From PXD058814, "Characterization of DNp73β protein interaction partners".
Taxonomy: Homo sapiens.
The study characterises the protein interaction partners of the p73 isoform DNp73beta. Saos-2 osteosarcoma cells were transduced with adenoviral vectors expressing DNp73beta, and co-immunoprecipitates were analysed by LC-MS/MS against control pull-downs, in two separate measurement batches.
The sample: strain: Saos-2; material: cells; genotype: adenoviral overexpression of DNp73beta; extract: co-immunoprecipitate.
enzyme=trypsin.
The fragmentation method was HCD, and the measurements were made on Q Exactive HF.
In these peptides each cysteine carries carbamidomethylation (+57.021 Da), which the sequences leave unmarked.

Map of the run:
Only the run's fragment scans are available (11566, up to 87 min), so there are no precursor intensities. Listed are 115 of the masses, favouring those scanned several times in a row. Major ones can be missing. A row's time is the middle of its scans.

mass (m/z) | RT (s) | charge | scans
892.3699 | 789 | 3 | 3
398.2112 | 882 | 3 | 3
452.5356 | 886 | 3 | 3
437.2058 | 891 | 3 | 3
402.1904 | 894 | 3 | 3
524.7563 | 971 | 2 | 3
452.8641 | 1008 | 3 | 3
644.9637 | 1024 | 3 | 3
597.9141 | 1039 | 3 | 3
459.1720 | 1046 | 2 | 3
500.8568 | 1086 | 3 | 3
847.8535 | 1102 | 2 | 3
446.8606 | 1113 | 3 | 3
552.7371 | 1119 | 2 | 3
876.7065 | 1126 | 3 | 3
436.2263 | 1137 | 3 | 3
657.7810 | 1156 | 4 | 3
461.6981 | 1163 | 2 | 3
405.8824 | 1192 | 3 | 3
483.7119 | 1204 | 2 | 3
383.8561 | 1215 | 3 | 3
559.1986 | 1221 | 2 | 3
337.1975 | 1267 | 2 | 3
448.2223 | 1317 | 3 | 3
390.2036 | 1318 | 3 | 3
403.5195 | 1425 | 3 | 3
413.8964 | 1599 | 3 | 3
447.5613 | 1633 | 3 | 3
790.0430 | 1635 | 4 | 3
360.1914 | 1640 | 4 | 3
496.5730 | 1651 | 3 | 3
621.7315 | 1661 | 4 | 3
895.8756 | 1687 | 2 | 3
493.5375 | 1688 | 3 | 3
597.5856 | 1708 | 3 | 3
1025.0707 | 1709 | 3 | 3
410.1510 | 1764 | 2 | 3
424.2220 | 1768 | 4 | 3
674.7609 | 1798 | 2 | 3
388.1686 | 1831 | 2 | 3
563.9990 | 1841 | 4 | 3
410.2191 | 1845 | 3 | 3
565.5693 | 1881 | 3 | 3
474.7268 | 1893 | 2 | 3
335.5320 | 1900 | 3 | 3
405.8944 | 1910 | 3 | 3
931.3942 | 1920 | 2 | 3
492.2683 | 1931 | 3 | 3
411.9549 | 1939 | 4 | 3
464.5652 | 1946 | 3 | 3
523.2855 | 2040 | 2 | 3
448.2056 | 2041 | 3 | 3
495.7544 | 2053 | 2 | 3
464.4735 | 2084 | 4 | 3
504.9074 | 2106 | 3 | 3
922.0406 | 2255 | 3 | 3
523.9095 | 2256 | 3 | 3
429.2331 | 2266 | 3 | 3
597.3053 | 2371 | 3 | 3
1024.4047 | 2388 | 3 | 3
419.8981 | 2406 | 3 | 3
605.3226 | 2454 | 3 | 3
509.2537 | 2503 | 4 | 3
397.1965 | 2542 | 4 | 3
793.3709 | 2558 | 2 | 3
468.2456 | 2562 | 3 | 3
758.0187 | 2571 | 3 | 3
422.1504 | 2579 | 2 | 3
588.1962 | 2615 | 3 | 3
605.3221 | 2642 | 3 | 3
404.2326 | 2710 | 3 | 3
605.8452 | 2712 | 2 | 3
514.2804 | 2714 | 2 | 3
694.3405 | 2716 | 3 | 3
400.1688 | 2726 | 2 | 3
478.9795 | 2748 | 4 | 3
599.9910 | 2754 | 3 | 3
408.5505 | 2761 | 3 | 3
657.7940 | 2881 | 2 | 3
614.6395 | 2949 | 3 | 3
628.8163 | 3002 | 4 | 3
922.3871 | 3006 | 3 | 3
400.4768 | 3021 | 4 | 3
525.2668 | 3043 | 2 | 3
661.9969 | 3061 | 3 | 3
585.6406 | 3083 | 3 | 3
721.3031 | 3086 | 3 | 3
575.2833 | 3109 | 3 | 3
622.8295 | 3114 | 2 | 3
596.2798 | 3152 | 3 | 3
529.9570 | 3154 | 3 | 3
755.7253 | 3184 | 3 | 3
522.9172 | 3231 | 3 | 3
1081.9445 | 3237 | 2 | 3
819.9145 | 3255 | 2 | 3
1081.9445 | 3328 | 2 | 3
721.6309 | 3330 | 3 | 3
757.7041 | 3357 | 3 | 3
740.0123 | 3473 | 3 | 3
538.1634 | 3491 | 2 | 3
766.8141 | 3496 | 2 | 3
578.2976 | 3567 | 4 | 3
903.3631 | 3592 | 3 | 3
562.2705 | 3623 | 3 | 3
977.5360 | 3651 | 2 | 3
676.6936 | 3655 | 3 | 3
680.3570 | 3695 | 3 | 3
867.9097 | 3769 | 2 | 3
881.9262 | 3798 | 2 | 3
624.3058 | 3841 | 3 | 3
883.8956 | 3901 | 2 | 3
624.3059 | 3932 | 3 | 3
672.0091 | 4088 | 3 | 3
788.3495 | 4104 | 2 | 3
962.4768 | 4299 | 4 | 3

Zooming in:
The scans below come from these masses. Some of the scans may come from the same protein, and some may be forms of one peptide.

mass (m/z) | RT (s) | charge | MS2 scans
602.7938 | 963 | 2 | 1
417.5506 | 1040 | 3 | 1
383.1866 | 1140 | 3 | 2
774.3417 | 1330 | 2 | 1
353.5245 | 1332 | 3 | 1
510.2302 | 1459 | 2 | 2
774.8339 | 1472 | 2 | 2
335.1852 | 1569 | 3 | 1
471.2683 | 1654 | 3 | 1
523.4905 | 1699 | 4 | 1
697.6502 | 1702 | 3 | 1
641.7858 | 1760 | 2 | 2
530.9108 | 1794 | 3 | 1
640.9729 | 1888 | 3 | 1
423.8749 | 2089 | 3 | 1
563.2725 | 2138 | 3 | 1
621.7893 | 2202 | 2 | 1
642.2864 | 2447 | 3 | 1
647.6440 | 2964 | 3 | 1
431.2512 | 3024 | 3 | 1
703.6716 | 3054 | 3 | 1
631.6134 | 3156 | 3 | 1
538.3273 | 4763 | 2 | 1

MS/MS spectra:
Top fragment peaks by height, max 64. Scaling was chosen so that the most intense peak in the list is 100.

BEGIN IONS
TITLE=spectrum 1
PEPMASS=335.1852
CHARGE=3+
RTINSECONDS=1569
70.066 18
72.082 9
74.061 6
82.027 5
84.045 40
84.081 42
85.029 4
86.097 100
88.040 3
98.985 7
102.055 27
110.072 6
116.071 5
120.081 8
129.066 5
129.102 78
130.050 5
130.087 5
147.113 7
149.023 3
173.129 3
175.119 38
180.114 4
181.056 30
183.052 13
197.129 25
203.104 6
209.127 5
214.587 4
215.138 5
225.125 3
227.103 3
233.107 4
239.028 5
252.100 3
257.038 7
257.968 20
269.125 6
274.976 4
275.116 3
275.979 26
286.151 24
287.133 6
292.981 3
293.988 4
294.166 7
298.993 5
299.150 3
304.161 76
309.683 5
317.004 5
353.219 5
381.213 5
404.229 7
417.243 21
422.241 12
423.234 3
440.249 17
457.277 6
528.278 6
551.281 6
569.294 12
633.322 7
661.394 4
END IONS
Fragment annotation: y_1 at 175.119, y_2 at 304.161, y_3 at 417.243, y_3^2 at 209.127, y_5 at 633.322, y_6^2 at 381.213, y_2-18 at 286.151, y_2-17 at 287.133, y_4-18 at 528.278, b_2-18 at 225.125, b_3-18 at 353.219, b_4-18 at 440.249, b_5-18 at 569.294, a_1 at 102.055, a_2 at 215.138, Imm-E-18 at 84.045, Imm-K-17 at 84.081, Imm-L/I at 86.097
Top hit: ELKSEIER (99%)
Source protein: Leucine zipper protein 1 (LUZP1, Q86V48)

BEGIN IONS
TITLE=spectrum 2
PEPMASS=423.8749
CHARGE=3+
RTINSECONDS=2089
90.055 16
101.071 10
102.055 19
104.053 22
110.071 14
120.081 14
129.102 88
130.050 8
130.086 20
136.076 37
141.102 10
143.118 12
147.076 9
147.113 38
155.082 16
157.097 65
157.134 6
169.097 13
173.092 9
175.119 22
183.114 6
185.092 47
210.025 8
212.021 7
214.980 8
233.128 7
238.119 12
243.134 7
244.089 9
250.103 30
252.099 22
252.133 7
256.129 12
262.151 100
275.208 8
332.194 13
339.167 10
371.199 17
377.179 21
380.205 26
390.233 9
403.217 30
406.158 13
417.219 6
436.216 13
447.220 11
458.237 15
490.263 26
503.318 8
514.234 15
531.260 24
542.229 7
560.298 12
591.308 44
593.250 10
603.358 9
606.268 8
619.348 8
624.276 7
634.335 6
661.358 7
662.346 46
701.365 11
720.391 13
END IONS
Fragment annotation: y_1 at 175.119, y_2 at 262.151, y_3 at 377.179, y_4 at 490.263, Imm-F at 120.081, Imm-Y at 136.076
Top hit: YSLDFGPLDSR (90%)
Source protein: Adhesion G protein-coupled receptor L3 (ADGRL3, Q9HAR2)

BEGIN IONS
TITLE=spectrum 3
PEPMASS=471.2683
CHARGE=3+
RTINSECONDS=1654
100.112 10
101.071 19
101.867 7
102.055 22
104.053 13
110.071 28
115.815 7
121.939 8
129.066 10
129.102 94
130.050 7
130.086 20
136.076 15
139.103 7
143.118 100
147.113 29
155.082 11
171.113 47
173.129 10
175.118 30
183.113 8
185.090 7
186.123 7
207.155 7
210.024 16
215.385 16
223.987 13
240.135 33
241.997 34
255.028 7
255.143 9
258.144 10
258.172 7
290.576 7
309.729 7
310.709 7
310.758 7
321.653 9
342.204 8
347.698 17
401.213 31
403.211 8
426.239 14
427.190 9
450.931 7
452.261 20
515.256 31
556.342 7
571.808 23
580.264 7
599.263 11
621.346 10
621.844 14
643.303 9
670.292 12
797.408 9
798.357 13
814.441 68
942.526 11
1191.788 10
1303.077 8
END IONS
Fragment annotation: none made
Top hit: no confident match

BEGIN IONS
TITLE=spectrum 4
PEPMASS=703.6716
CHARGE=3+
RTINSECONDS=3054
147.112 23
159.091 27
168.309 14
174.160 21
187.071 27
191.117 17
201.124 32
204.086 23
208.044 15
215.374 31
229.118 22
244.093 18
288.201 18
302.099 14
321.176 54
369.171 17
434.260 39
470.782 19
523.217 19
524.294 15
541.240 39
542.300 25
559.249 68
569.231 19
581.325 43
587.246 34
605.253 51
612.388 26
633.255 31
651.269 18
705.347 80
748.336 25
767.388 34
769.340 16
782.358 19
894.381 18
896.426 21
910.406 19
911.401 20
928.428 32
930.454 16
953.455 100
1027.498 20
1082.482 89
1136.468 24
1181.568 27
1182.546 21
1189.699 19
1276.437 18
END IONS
Fragment annotation: y_1 at 147.112, y_3 at 321.176, y_4 at 434.260, y_5 at 581.325, y_7 at 767.388, y_8 at 896.426, y_9 at 953.455, y_10 at 1082.482, y_11 at 1181.568, b_8 at 928.428, b_9 at 1027.498, b_3-17 at 369.171, b_7-17 at 782.358, b_8-18 at 910.406, b_8-17 at 911.401
Top hit: QKELENGEVEGEDAFLSSK (99%)
Source protein: Leucine zipper protein 1 (LUZP1, Q86V48)

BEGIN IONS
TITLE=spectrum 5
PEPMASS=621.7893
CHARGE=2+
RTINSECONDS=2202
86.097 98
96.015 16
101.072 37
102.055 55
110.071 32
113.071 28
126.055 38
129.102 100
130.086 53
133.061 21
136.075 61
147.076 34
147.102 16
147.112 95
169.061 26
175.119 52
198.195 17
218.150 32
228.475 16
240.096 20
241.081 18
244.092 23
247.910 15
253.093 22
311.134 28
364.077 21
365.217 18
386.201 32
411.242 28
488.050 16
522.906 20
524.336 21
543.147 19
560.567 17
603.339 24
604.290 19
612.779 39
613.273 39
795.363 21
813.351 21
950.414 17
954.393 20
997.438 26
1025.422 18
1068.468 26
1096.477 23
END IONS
Fragment annotation: none made
Top hit: no confident match

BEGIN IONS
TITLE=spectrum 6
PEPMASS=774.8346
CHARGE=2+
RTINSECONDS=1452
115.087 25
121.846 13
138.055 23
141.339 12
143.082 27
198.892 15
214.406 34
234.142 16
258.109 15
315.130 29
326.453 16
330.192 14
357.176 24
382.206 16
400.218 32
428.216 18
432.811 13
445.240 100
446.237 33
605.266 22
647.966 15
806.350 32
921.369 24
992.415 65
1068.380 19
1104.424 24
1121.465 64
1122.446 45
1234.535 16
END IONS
Fragment annotation: y_2 at 234.142, y_4 at 445.240, y_5 at 605.266, y_7 at 806.350, y_8 at 921.369, y_9 at 992.415, y_10 at 1121.465, y_11 at 1234.535, b_2 at 143.082, b_3 at 258.109, b_4 at 315.130, b_5 at 428.216, b_11 at 1104.424, a_2 at 115.087, a_5 at 400.218, AN[+0.9840]GL internal at 357.176
Top hit: AAN[+0.9840]GLEADNSCPNSK (98%)
Source protein: Leucine zipper protein 1 (LUZP1, Q86V48)

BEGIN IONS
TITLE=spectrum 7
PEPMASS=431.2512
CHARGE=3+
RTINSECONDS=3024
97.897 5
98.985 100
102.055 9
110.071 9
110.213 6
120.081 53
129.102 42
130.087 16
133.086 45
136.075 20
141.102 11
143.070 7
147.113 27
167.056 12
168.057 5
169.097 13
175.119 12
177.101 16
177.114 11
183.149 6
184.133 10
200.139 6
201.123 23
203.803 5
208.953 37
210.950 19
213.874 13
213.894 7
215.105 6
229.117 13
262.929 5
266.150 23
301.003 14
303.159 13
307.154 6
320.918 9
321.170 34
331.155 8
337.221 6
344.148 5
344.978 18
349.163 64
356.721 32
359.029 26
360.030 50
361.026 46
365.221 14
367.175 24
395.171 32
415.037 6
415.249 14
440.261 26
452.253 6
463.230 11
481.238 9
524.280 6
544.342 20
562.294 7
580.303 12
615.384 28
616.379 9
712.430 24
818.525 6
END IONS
Fragment annotation: y_1 at 147.113, y_6 at 544.342, y_7 at 615.384, y_8 at 712.430, y_8^2 at 356.721, b_5 at 481.238, b_6 at 580.303, y_1-18 at 129.102, y_1-17 at 130.087, b_5-18 at 463.230, b_6-18 at 562.294
Top hit: QSPPAVPALGAGVK (90%)
Source protein: Tumor protein p73 (TP73, O15350)

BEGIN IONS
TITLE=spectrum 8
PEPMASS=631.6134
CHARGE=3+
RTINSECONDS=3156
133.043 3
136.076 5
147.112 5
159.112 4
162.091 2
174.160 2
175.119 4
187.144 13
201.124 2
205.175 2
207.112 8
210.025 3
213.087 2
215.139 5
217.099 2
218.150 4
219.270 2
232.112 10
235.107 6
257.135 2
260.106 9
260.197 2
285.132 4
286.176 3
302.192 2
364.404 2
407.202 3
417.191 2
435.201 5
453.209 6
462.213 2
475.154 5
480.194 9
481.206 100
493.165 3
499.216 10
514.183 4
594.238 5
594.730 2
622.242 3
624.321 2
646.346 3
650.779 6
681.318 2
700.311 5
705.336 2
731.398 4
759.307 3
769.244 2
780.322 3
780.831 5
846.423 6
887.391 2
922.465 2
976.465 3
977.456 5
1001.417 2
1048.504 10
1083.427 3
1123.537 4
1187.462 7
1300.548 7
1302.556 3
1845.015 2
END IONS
Fragment annotation: y_1 at 147.112, y_2 at 218.150, y_4 at 462.213, y_5 at 622.242, y_6 at 759.307, y_10 at 1187.462, y_10^2 at 594.238, y_11 at 1300.548, y_11^2 at 650.779, y_12^2 at 700.311, y_13^2 at 780.322, b_2 at 235.107, y_2-17 at 201.124, y_8-18^2 at 499.216, b_2-18 at 217.099, a_2 at 207.112, Imm-C(cam) at 133.043, y_13^2 13C at 780.831
Top hit: FSVCVLGDQQHCDEAK (99%)
Source protein: Large ribosomal subunit protein uL1 (RPL10A, P62906)

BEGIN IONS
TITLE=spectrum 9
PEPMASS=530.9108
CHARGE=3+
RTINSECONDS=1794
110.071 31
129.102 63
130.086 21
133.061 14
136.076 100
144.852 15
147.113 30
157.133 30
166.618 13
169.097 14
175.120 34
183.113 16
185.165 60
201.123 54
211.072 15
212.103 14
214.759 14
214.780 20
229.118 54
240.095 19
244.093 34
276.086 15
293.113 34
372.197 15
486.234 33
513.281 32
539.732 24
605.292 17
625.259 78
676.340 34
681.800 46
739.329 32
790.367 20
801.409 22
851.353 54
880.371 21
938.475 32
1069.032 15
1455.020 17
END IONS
Fragment annotation: y_1 at 175.120, y_6 at 790.367, y_8^2 at 539.732, y_10^2 at 625.259, y_11^2 at 681.800, y_12^2 at 739.329, b_2 at 229.118, a_2 at 201.123
Top hit: IDLGNCQDEKQDR (99%)
Source protein: LIM and calponin homology domains-containing protein 1 (LIMCH1, Q9UPQ0)

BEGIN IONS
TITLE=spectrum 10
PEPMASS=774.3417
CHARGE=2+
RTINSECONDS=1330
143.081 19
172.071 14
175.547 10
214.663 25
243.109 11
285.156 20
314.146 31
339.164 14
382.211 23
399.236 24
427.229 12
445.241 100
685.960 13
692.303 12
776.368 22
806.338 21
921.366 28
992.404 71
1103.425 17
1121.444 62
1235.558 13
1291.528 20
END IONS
Against scan 6, the neutral mass is about 0.99 Da lighter. The peaks in common include that scan's b_2, y_4, y_7, y_8, y_9 and y_10. Moved by the same mass: that scan's b_4 to 314.146, b_5 to 427.229, b_11 to 1103.425.
Fragment annotation: y_4 at 445.241, y_6 at 692.303, y_7 at 806.338, y_8 at 921.366, y_9 at 992.404, y_10 at 1121.444, b_2 at 143.081, b_4 at 314.146, b_5 at 427.229, b_11 at 1103.425, a_5 at 399.236, NG internal at 172.071, ANG internal at 243.109, NGL internal at 285.156
Top hit: AANGLEADNSCPNSK (99%)
Source protein: Leucine zipper protein 1 (LUZP1, Q86V48)

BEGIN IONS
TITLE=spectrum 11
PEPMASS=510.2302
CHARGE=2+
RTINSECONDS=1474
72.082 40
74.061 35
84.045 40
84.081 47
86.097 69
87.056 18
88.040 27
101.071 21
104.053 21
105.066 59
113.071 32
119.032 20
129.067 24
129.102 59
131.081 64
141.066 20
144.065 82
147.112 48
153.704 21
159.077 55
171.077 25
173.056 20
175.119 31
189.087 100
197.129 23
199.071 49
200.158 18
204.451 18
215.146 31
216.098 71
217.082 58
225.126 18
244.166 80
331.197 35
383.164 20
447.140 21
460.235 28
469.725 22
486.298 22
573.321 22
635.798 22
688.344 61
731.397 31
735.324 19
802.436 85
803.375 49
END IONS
Fragment annotation: y_1 at 147.112, y_2 at 244.166, y_3 at 331.197, y_4 at 460.235, y_5 at 573.321, y_6 at 688.344, y_7 at 803.375, b_2 at 217.082, b_4 at 447.140, y_1-18 at 129.102, b_2-18 at 199.071, a_1 at 88.040, a_2 at 189.087, Imm-T at 74.061, Imm-E-18 at 84.045, Imm-K-17 at 84.081, Imm-L/I at 86.097
Top hit: DTDDIESPK (99%)
Source protein: LIM and calponin homology domains-containing protein 1 (LIMCH1, Q9UPQ0)

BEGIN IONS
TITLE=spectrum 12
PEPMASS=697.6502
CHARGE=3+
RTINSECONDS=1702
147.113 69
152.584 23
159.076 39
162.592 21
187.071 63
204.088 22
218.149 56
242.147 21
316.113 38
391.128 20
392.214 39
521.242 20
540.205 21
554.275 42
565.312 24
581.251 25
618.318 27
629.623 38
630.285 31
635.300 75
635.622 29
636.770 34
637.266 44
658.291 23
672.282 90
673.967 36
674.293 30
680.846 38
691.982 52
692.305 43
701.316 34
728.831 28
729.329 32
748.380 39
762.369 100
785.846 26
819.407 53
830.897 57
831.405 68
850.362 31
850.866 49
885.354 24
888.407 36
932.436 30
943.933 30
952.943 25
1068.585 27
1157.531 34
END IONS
Fragment annotation: y_1 at 147.113, y_2 at 218.149, y_4 at 392.214, y_6 at 635.300, y_7 at 748.380, y_8 at 819.407, y_12^2 at 680.846, y_13^2 at 762.369, y_14^2 at 830.897, y_15^2 at 888.407, y_16^2 at 952.943, y_17^3 at 673.967, b_2 at 187.071, b_3 at 316.113, b_10^2 at 636.770, b_11^2 at 672.282, b_12^2 at 728.831, b_13^2 at 785.846, b_14^2 at 850.362, y_16-18^2 at 943.933, a_2 at 159.076, p-17^3 at 691.982, b_10^2 13C at 637.266, b_12^2 13C at 729.329, y_14^2 13C at 831.405, b_14^2 13C at 850.866
Top hit: ADEDHYREQQALNESSAK (99%)
Source protein: Tumor protein p73 (TP73, O15350)

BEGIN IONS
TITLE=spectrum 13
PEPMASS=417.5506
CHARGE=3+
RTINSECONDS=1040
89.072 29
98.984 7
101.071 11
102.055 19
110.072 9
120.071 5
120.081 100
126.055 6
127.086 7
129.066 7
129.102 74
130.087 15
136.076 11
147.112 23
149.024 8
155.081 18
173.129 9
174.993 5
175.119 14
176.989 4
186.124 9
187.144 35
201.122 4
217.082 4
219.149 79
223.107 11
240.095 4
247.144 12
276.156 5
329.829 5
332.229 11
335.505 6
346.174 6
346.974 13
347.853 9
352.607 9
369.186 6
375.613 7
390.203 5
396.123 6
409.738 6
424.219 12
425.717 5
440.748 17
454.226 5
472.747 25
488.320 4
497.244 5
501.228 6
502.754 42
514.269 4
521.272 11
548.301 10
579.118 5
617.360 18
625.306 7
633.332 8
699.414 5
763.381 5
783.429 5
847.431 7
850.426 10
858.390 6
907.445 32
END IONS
Fragment annotation: y_1 at 147.112, y_3 at 332.229, y_5 at 548.301, y_8 at 850.426, y_8^2 at 425.717, y_9 at 907.445, y_9^2 at 454.226, y_10^2 at 502.754, y_10^3 at 335.505, b_2 at 247.144, y_1-18 at 129.102, y_1-17 at 130.087, a_2 at 219.149, Imm-Q at 101.071, Imm-E at 102.055, Imm-F at 120.081
Top hit: FVPGSSQSEGKK (99%)
Source protein: Leucine zipper protein 1 (LUZP1, Q86V48)

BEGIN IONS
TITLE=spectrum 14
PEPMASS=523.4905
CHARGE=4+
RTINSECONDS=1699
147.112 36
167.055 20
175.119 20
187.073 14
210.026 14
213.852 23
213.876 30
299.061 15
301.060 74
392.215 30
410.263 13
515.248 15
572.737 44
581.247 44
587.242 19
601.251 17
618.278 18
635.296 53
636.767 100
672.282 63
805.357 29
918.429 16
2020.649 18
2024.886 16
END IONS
The same neutral mass as scan 12, in a different charge state and at about the same time. Shared peaks include scan 12's b_2, b_10^2, b_11^2, y_1, y_4 and y_6.
Fragment annotation: y_1 at 147.112, y_4 at 392.215, y_6 at 635.296, b_2 at 187.073, b_9^2 at 572.737, b_10^2 at 636.767, b_11^2 at 672.282, y_6-17 at 618.278
Top hit: ADEDHYREQQALNESSAK (90%)
Source protein: Tumor protein p73 (TP73, O15350)

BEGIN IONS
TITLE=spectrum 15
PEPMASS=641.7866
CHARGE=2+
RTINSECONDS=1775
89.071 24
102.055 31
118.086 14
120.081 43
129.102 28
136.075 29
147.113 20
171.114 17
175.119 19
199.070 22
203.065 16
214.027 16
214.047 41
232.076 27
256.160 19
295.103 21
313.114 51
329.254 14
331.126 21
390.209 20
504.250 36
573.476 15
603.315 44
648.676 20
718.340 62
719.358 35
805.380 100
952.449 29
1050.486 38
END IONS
Fragment annotation: y_1 at 175.119, y_3 at 390.209, y_4 at 504.250, y_5 at 603.315, y_6 at 718.340, y_7 at 805.380, y_8 at 952.449, b_3 at 331.126, b_2-18 at 199.070, b_3-18 at 313.114, a_1 at 102.055, SD internal at 203.065, Imm-F at 120.081
Top hit: ESNFSDVNTNR (99%)
Source protein: G-protein coupled receptor-associated protein LMBRD2 (LMBRD2, Q68DH5)

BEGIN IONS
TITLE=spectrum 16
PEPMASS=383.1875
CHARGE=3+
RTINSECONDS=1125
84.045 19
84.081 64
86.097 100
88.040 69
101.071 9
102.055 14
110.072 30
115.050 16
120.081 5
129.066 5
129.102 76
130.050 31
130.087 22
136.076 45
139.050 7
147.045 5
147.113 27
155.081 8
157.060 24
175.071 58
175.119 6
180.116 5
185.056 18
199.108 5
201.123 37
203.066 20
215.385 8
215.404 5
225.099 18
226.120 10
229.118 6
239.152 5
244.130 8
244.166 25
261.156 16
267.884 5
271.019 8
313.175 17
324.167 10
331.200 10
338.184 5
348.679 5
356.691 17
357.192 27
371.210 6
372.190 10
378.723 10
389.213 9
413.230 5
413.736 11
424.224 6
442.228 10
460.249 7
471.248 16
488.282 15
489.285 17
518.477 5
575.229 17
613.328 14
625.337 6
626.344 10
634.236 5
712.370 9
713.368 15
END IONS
Compared with scan 11, the neutral mass is about 128.09 Da heavier. Recurring here: that scan's y_1, y_2 and y_3. Moved by the same mass: scan 11's b_4 to 575.229 (b_5 here).
Fragment annotation: y_1 at 147.113, y_2 at 244.166, y_3 at 331.200, y_4 at 460.249, b_2 at 244.130, b_5 at 575.229, y_1-18 at 129.102, y_1-17 at 130.087, y_4-18 at 442.228, b_2-18 at 226.120, Imm-E-18 at 84.045, Imm-K-17 at 84.081, Imm-L/I at 86.097, Imm-D at 88.040, Imm-E at 102.055
Top hit: KDTDDIESPK (99%)
Source protein: LIM and calponin homology domains-containing protein 1 (LIMCH1, Q9UPQ0)

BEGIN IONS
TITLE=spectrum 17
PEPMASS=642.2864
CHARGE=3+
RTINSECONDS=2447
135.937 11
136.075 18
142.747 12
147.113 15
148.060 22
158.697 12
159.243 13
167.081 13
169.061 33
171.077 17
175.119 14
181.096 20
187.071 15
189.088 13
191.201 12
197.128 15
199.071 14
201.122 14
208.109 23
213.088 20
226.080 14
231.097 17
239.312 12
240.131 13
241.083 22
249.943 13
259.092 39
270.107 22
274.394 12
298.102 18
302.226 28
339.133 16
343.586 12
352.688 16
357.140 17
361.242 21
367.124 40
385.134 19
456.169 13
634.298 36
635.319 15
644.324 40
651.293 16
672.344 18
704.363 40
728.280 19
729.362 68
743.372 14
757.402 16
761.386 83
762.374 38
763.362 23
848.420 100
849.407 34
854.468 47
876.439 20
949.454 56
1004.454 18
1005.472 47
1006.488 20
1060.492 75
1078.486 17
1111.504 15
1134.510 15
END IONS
Fragment annotation: y_1 at 147.113, y_3 at 361.242, y_6 at 704.363, y_6^2 at 352.688, y_7 at 761.386, y_8 at 848.420, y_9 at 949.454, b_2 at 187.071, y_7-18 at 743.372, y_10-18 at 1060.492, b_2-18 at 169.061, b_3-18 at 298.102, b_4-18 at 385.134, b_5-18 at 456.169, b_8-18 at 728.280, GPD internal at 270.107, SGPD internal at 357.140
Top hit: EGESASNATETSGPDMTIK (90%)
Source protein: PALM2-AKAP2 fusion protein (PALM2AKAP2, Q9Y2D5)

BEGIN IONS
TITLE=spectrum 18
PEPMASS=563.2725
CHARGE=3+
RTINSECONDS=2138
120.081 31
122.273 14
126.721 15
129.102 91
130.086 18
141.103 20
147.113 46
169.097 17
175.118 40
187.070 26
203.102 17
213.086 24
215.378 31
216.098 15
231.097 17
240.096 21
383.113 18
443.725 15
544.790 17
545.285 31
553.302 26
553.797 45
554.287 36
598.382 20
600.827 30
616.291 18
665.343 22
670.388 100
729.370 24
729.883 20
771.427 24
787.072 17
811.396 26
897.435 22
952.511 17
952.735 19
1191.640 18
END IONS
Fragment annotation: none made
Top hit: unidentified

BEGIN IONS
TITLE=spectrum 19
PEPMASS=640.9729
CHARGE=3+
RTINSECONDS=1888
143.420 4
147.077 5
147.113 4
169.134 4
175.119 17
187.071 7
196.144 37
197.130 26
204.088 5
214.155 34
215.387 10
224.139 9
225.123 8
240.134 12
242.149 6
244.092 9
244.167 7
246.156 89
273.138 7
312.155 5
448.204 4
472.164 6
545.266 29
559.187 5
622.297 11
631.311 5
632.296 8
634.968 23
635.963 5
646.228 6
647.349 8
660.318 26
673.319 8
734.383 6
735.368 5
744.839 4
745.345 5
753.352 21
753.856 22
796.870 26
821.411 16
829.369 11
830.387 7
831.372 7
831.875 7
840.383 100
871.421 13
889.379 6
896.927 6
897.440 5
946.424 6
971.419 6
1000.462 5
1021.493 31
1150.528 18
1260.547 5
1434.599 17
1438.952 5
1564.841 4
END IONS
Fragment annotation: y_1 at 175.119, y_2 at 246.156, y_5 at 545.266, y_5^2 at 273.138, y_6 at 673.319, y_8 at 871.421, y_9 at 1000.462, y_11^2 at 660.318, y_13^2 at 753.352, y_14^2 at 796.870, y_15^2 at 840.383, y_16^2 at 896.927, b_2 at 242.149, y_13-17^2 at 744.839, y_15-18^2 at 831.372, y_15-17^2 at 831.875, b_2-18 at 224.139, b_2-17 at 225.123, b_3-17 at 312.155, b_15-18^2 at 829.369, a_2 at 214.155, p-18^3 at 634.968, GE internal at 187.071, y_13-17^2 13C at 745.345, y_13^2 13C at 753.856
Top hit: QISSGEYREPTQPSDAR (99%)
Source protein: NUAK family SNF1-like kinase 1 (NUAK1, O60285)

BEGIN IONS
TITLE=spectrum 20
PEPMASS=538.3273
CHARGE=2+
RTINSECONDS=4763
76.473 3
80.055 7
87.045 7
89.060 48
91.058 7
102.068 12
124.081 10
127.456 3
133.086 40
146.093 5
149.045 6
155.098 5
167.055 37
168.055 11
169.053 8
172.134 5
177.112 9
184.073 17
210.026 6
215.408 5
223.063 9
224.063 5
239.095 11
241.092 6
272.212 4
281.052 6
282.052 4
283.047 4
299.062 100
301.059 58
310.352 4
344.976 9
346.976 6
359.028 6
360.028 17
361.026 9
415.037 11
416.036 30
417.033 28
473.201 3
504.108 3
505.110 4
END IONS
Fragment annotation: none made
Top hit: unidentified

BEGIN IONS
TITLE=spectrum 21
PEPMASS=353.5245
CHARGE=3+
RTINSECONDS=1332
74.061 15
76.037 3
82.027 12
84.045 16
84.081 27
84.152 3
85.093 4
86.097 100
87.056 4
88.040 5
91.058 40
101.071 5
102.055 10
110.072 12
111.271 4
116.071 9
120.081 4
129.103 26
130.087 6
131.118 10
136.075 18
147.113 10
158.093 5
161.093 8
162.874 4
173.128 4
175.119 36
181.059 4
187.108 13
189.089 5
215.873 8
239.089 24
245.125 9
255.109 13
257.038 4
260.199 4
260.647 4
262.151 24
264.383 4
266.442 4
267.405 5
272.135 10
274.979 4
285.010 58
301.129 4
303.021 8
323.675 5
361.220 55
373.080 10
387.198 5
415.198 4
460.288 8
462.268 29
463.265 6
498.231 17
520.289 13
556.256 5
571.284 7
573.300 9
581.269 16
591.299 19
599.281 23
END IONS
Fragment annotation: y_1 at 175.119, y_2 at 262.151, y_3 at 361.220, y_4 at 460.288, b_2 at 272.135, b_4 at 498.231, b_5 at 599.281, y_1-17 at 158.093, y_2-17 at 245.125, y_8-18^2 at 463.265, b_2-17 at 255.109, b_5-18 at 581.269, a_1 at 88.040, a_5 at 571.284, Imm-T at 74.061, Imm-E-18 at 84.045, Imm-E at 102.055
Top hit: DRPETVVSR (99%)
Source protein: Leucine zipper protein 1 (LUZP1, Q86V48)

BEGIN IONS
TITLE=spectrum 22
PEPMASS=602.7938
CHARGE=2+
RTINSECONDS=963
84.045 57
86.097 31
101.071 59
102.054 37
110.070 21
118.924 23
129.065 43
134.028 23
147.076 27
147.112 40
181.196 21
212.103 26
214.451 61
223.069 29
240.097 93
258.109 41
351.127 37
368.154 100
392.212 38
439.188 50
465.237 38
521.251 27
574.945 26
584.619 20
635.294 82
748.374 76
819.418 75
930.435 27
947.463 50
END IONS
Relative to scan 12, this peptide measures about 886.36 Da lighter. Shared peaks include scan 12's y_1, y_4, y_6, y_7 and y_8.
Fragment annotation: y_1 at 147.112, y_4 at 392.212, y_5 at 521.251, y_6 at 635.294, y_7 at 748.374, y_8 at 819.418, y_9 at 947.463, b_2 at 258.109, y_9-17 at 930.435, y_9-18^2 at 465.237, b_2-18 at 240.097, b_3-18 at 368.154, b_4-18 at 439.188, a_1 at 102.054, Imm-E-18 at 84.045, Imm-L/I at 86.097, Imm-Q at 101.071
Top hit: EQQALNESSAK (99%)
Source protein: Tumor protein p73 (TP73, O15350)

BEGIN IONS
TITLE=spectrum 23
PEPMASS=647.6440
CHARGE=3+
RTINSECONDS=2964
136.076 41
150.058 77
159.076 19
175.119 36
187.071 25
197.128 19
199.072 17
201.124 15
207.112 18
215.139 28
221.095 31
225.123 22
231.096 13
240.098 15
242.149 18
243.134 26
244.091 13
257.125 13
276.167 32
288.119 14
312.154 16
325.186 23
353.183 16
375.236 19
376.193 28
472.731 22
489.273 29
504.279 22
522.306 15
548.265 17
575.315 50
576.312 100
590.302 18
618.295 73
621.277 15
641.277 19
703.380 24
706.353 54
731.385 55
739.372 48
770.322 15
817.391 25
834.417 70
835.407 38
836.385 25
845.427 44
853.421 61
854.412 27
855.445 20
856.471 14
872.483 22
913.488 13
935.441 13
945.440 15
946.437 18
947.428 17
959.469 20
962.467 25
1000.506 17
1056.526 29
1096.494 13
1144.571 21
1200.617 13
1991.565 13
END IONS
Fragment annotation: y_1 at 175.119, y_3 at 376.193, y_4 at 489.273, y_5 at 576.312, y_6 at 739.372, y_7 at 853.421, y_9 at 1096.494, b_5 at 618.295, b_6 at 731.385, b_7 at 845.427, b_8 at 959.469, y_7-18 at 835.407, y_7-17 at 836.385, a_5 at 590.302, Imm-Y at 136.076
Top hit: NREFALNNENYSLSNR (99%)
Source protein: Leucine zipper protein 1 (LUZP1, Q86V48)
Looks chimeric with: ESLQQMAEVTR, charge 2, m/z 646.32; its peaks: y_2 at 276.167, y_3 at 375.236, y_4 at 504.279, y_5 at 575.315, y_6 at 706.353, y_7 at 834.417, y_8 at 962.467

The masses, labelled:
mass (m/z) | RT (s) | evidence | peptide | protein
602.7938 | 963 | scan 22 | EQQALNESSAK | TP73
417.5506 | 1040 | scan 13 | FVPGSSQSEGKK | LUZP1
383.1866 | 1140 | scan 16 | KDTDDIESPK | LIMCH1
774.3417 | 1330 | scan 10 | AANGLEADNSCPNSK | LUZP1
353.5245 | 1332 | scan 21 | DRPETVVSR | LUZP1
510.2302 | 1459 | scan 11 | DTDDIESPK | LIMCH1
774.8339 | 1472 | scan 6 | AAN[+0.9840]GLEADNSCPNSK | LUZP1
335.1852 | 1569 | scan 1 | ELKSEIER | LUZP1
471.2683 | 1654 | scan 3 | no label | -
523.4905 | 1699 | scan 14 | ADEDHYREQQALNESSAK | TP73
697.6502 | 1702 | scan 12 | ADEDHYREQQALNESSAK | TP73
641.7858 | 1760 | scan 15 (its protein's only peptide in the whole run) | ESNFSDVNTNR | LMBRD2 (rests on one peptide)
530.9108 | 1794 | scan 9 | IDLGNCQDEKQDR | LIMCH1
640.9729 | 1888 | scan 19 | QISSGEYREPTQPSDAR | NUAK1
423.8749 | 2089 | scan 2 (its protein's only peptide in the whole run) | YSLDFGPLDSR | ADGRL3 (rests on one peptide)
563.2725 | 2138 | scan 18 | no label | -
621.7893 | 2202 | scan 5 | no label | -
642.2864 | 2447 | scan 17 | EGESASNATETSGPDMTIK | PALM2AKAP2
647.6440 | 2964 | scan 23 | NREFALNNENYSLSNR | LUZP1
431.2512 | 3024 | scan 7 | QSPPAVPALGAGVK | TP73
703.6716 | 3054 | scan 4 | QKELENGEVEGEDAFLSSK | LUZP1
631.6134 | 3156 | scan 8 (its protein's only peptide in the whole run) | FSVCVLGDQQHCDEAK | RPL10A (rests on one peptide)
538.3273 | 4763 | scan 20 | probably an ethoxylated polymer, one of a series with steps of C2H4O | -

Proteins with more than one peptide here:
- Scans 1, 4, 6, 10, 13, 21 and 23: 6 peptides of Leucine zipper protein 1 (LUZP1, Q86V48). These scans cover residues 105-112, 350-368, 404-419, 455-466, 584-598 and 868-876 of its 1076 residues.
- Scans 7, 12, 14 and 22: 3 peptides of Tumor protein p73 (TP73, O15350). These scans cover residues 304-321 and 332-345 of its 636 residues.
- Scans 9, 11 and 16: 3 peptides of LIM and calponin homology domains-containing protein 1 (LIMCH1, Q9UPQ0). These scans cover residues 162-171 and 858-870 of its 1083 residues.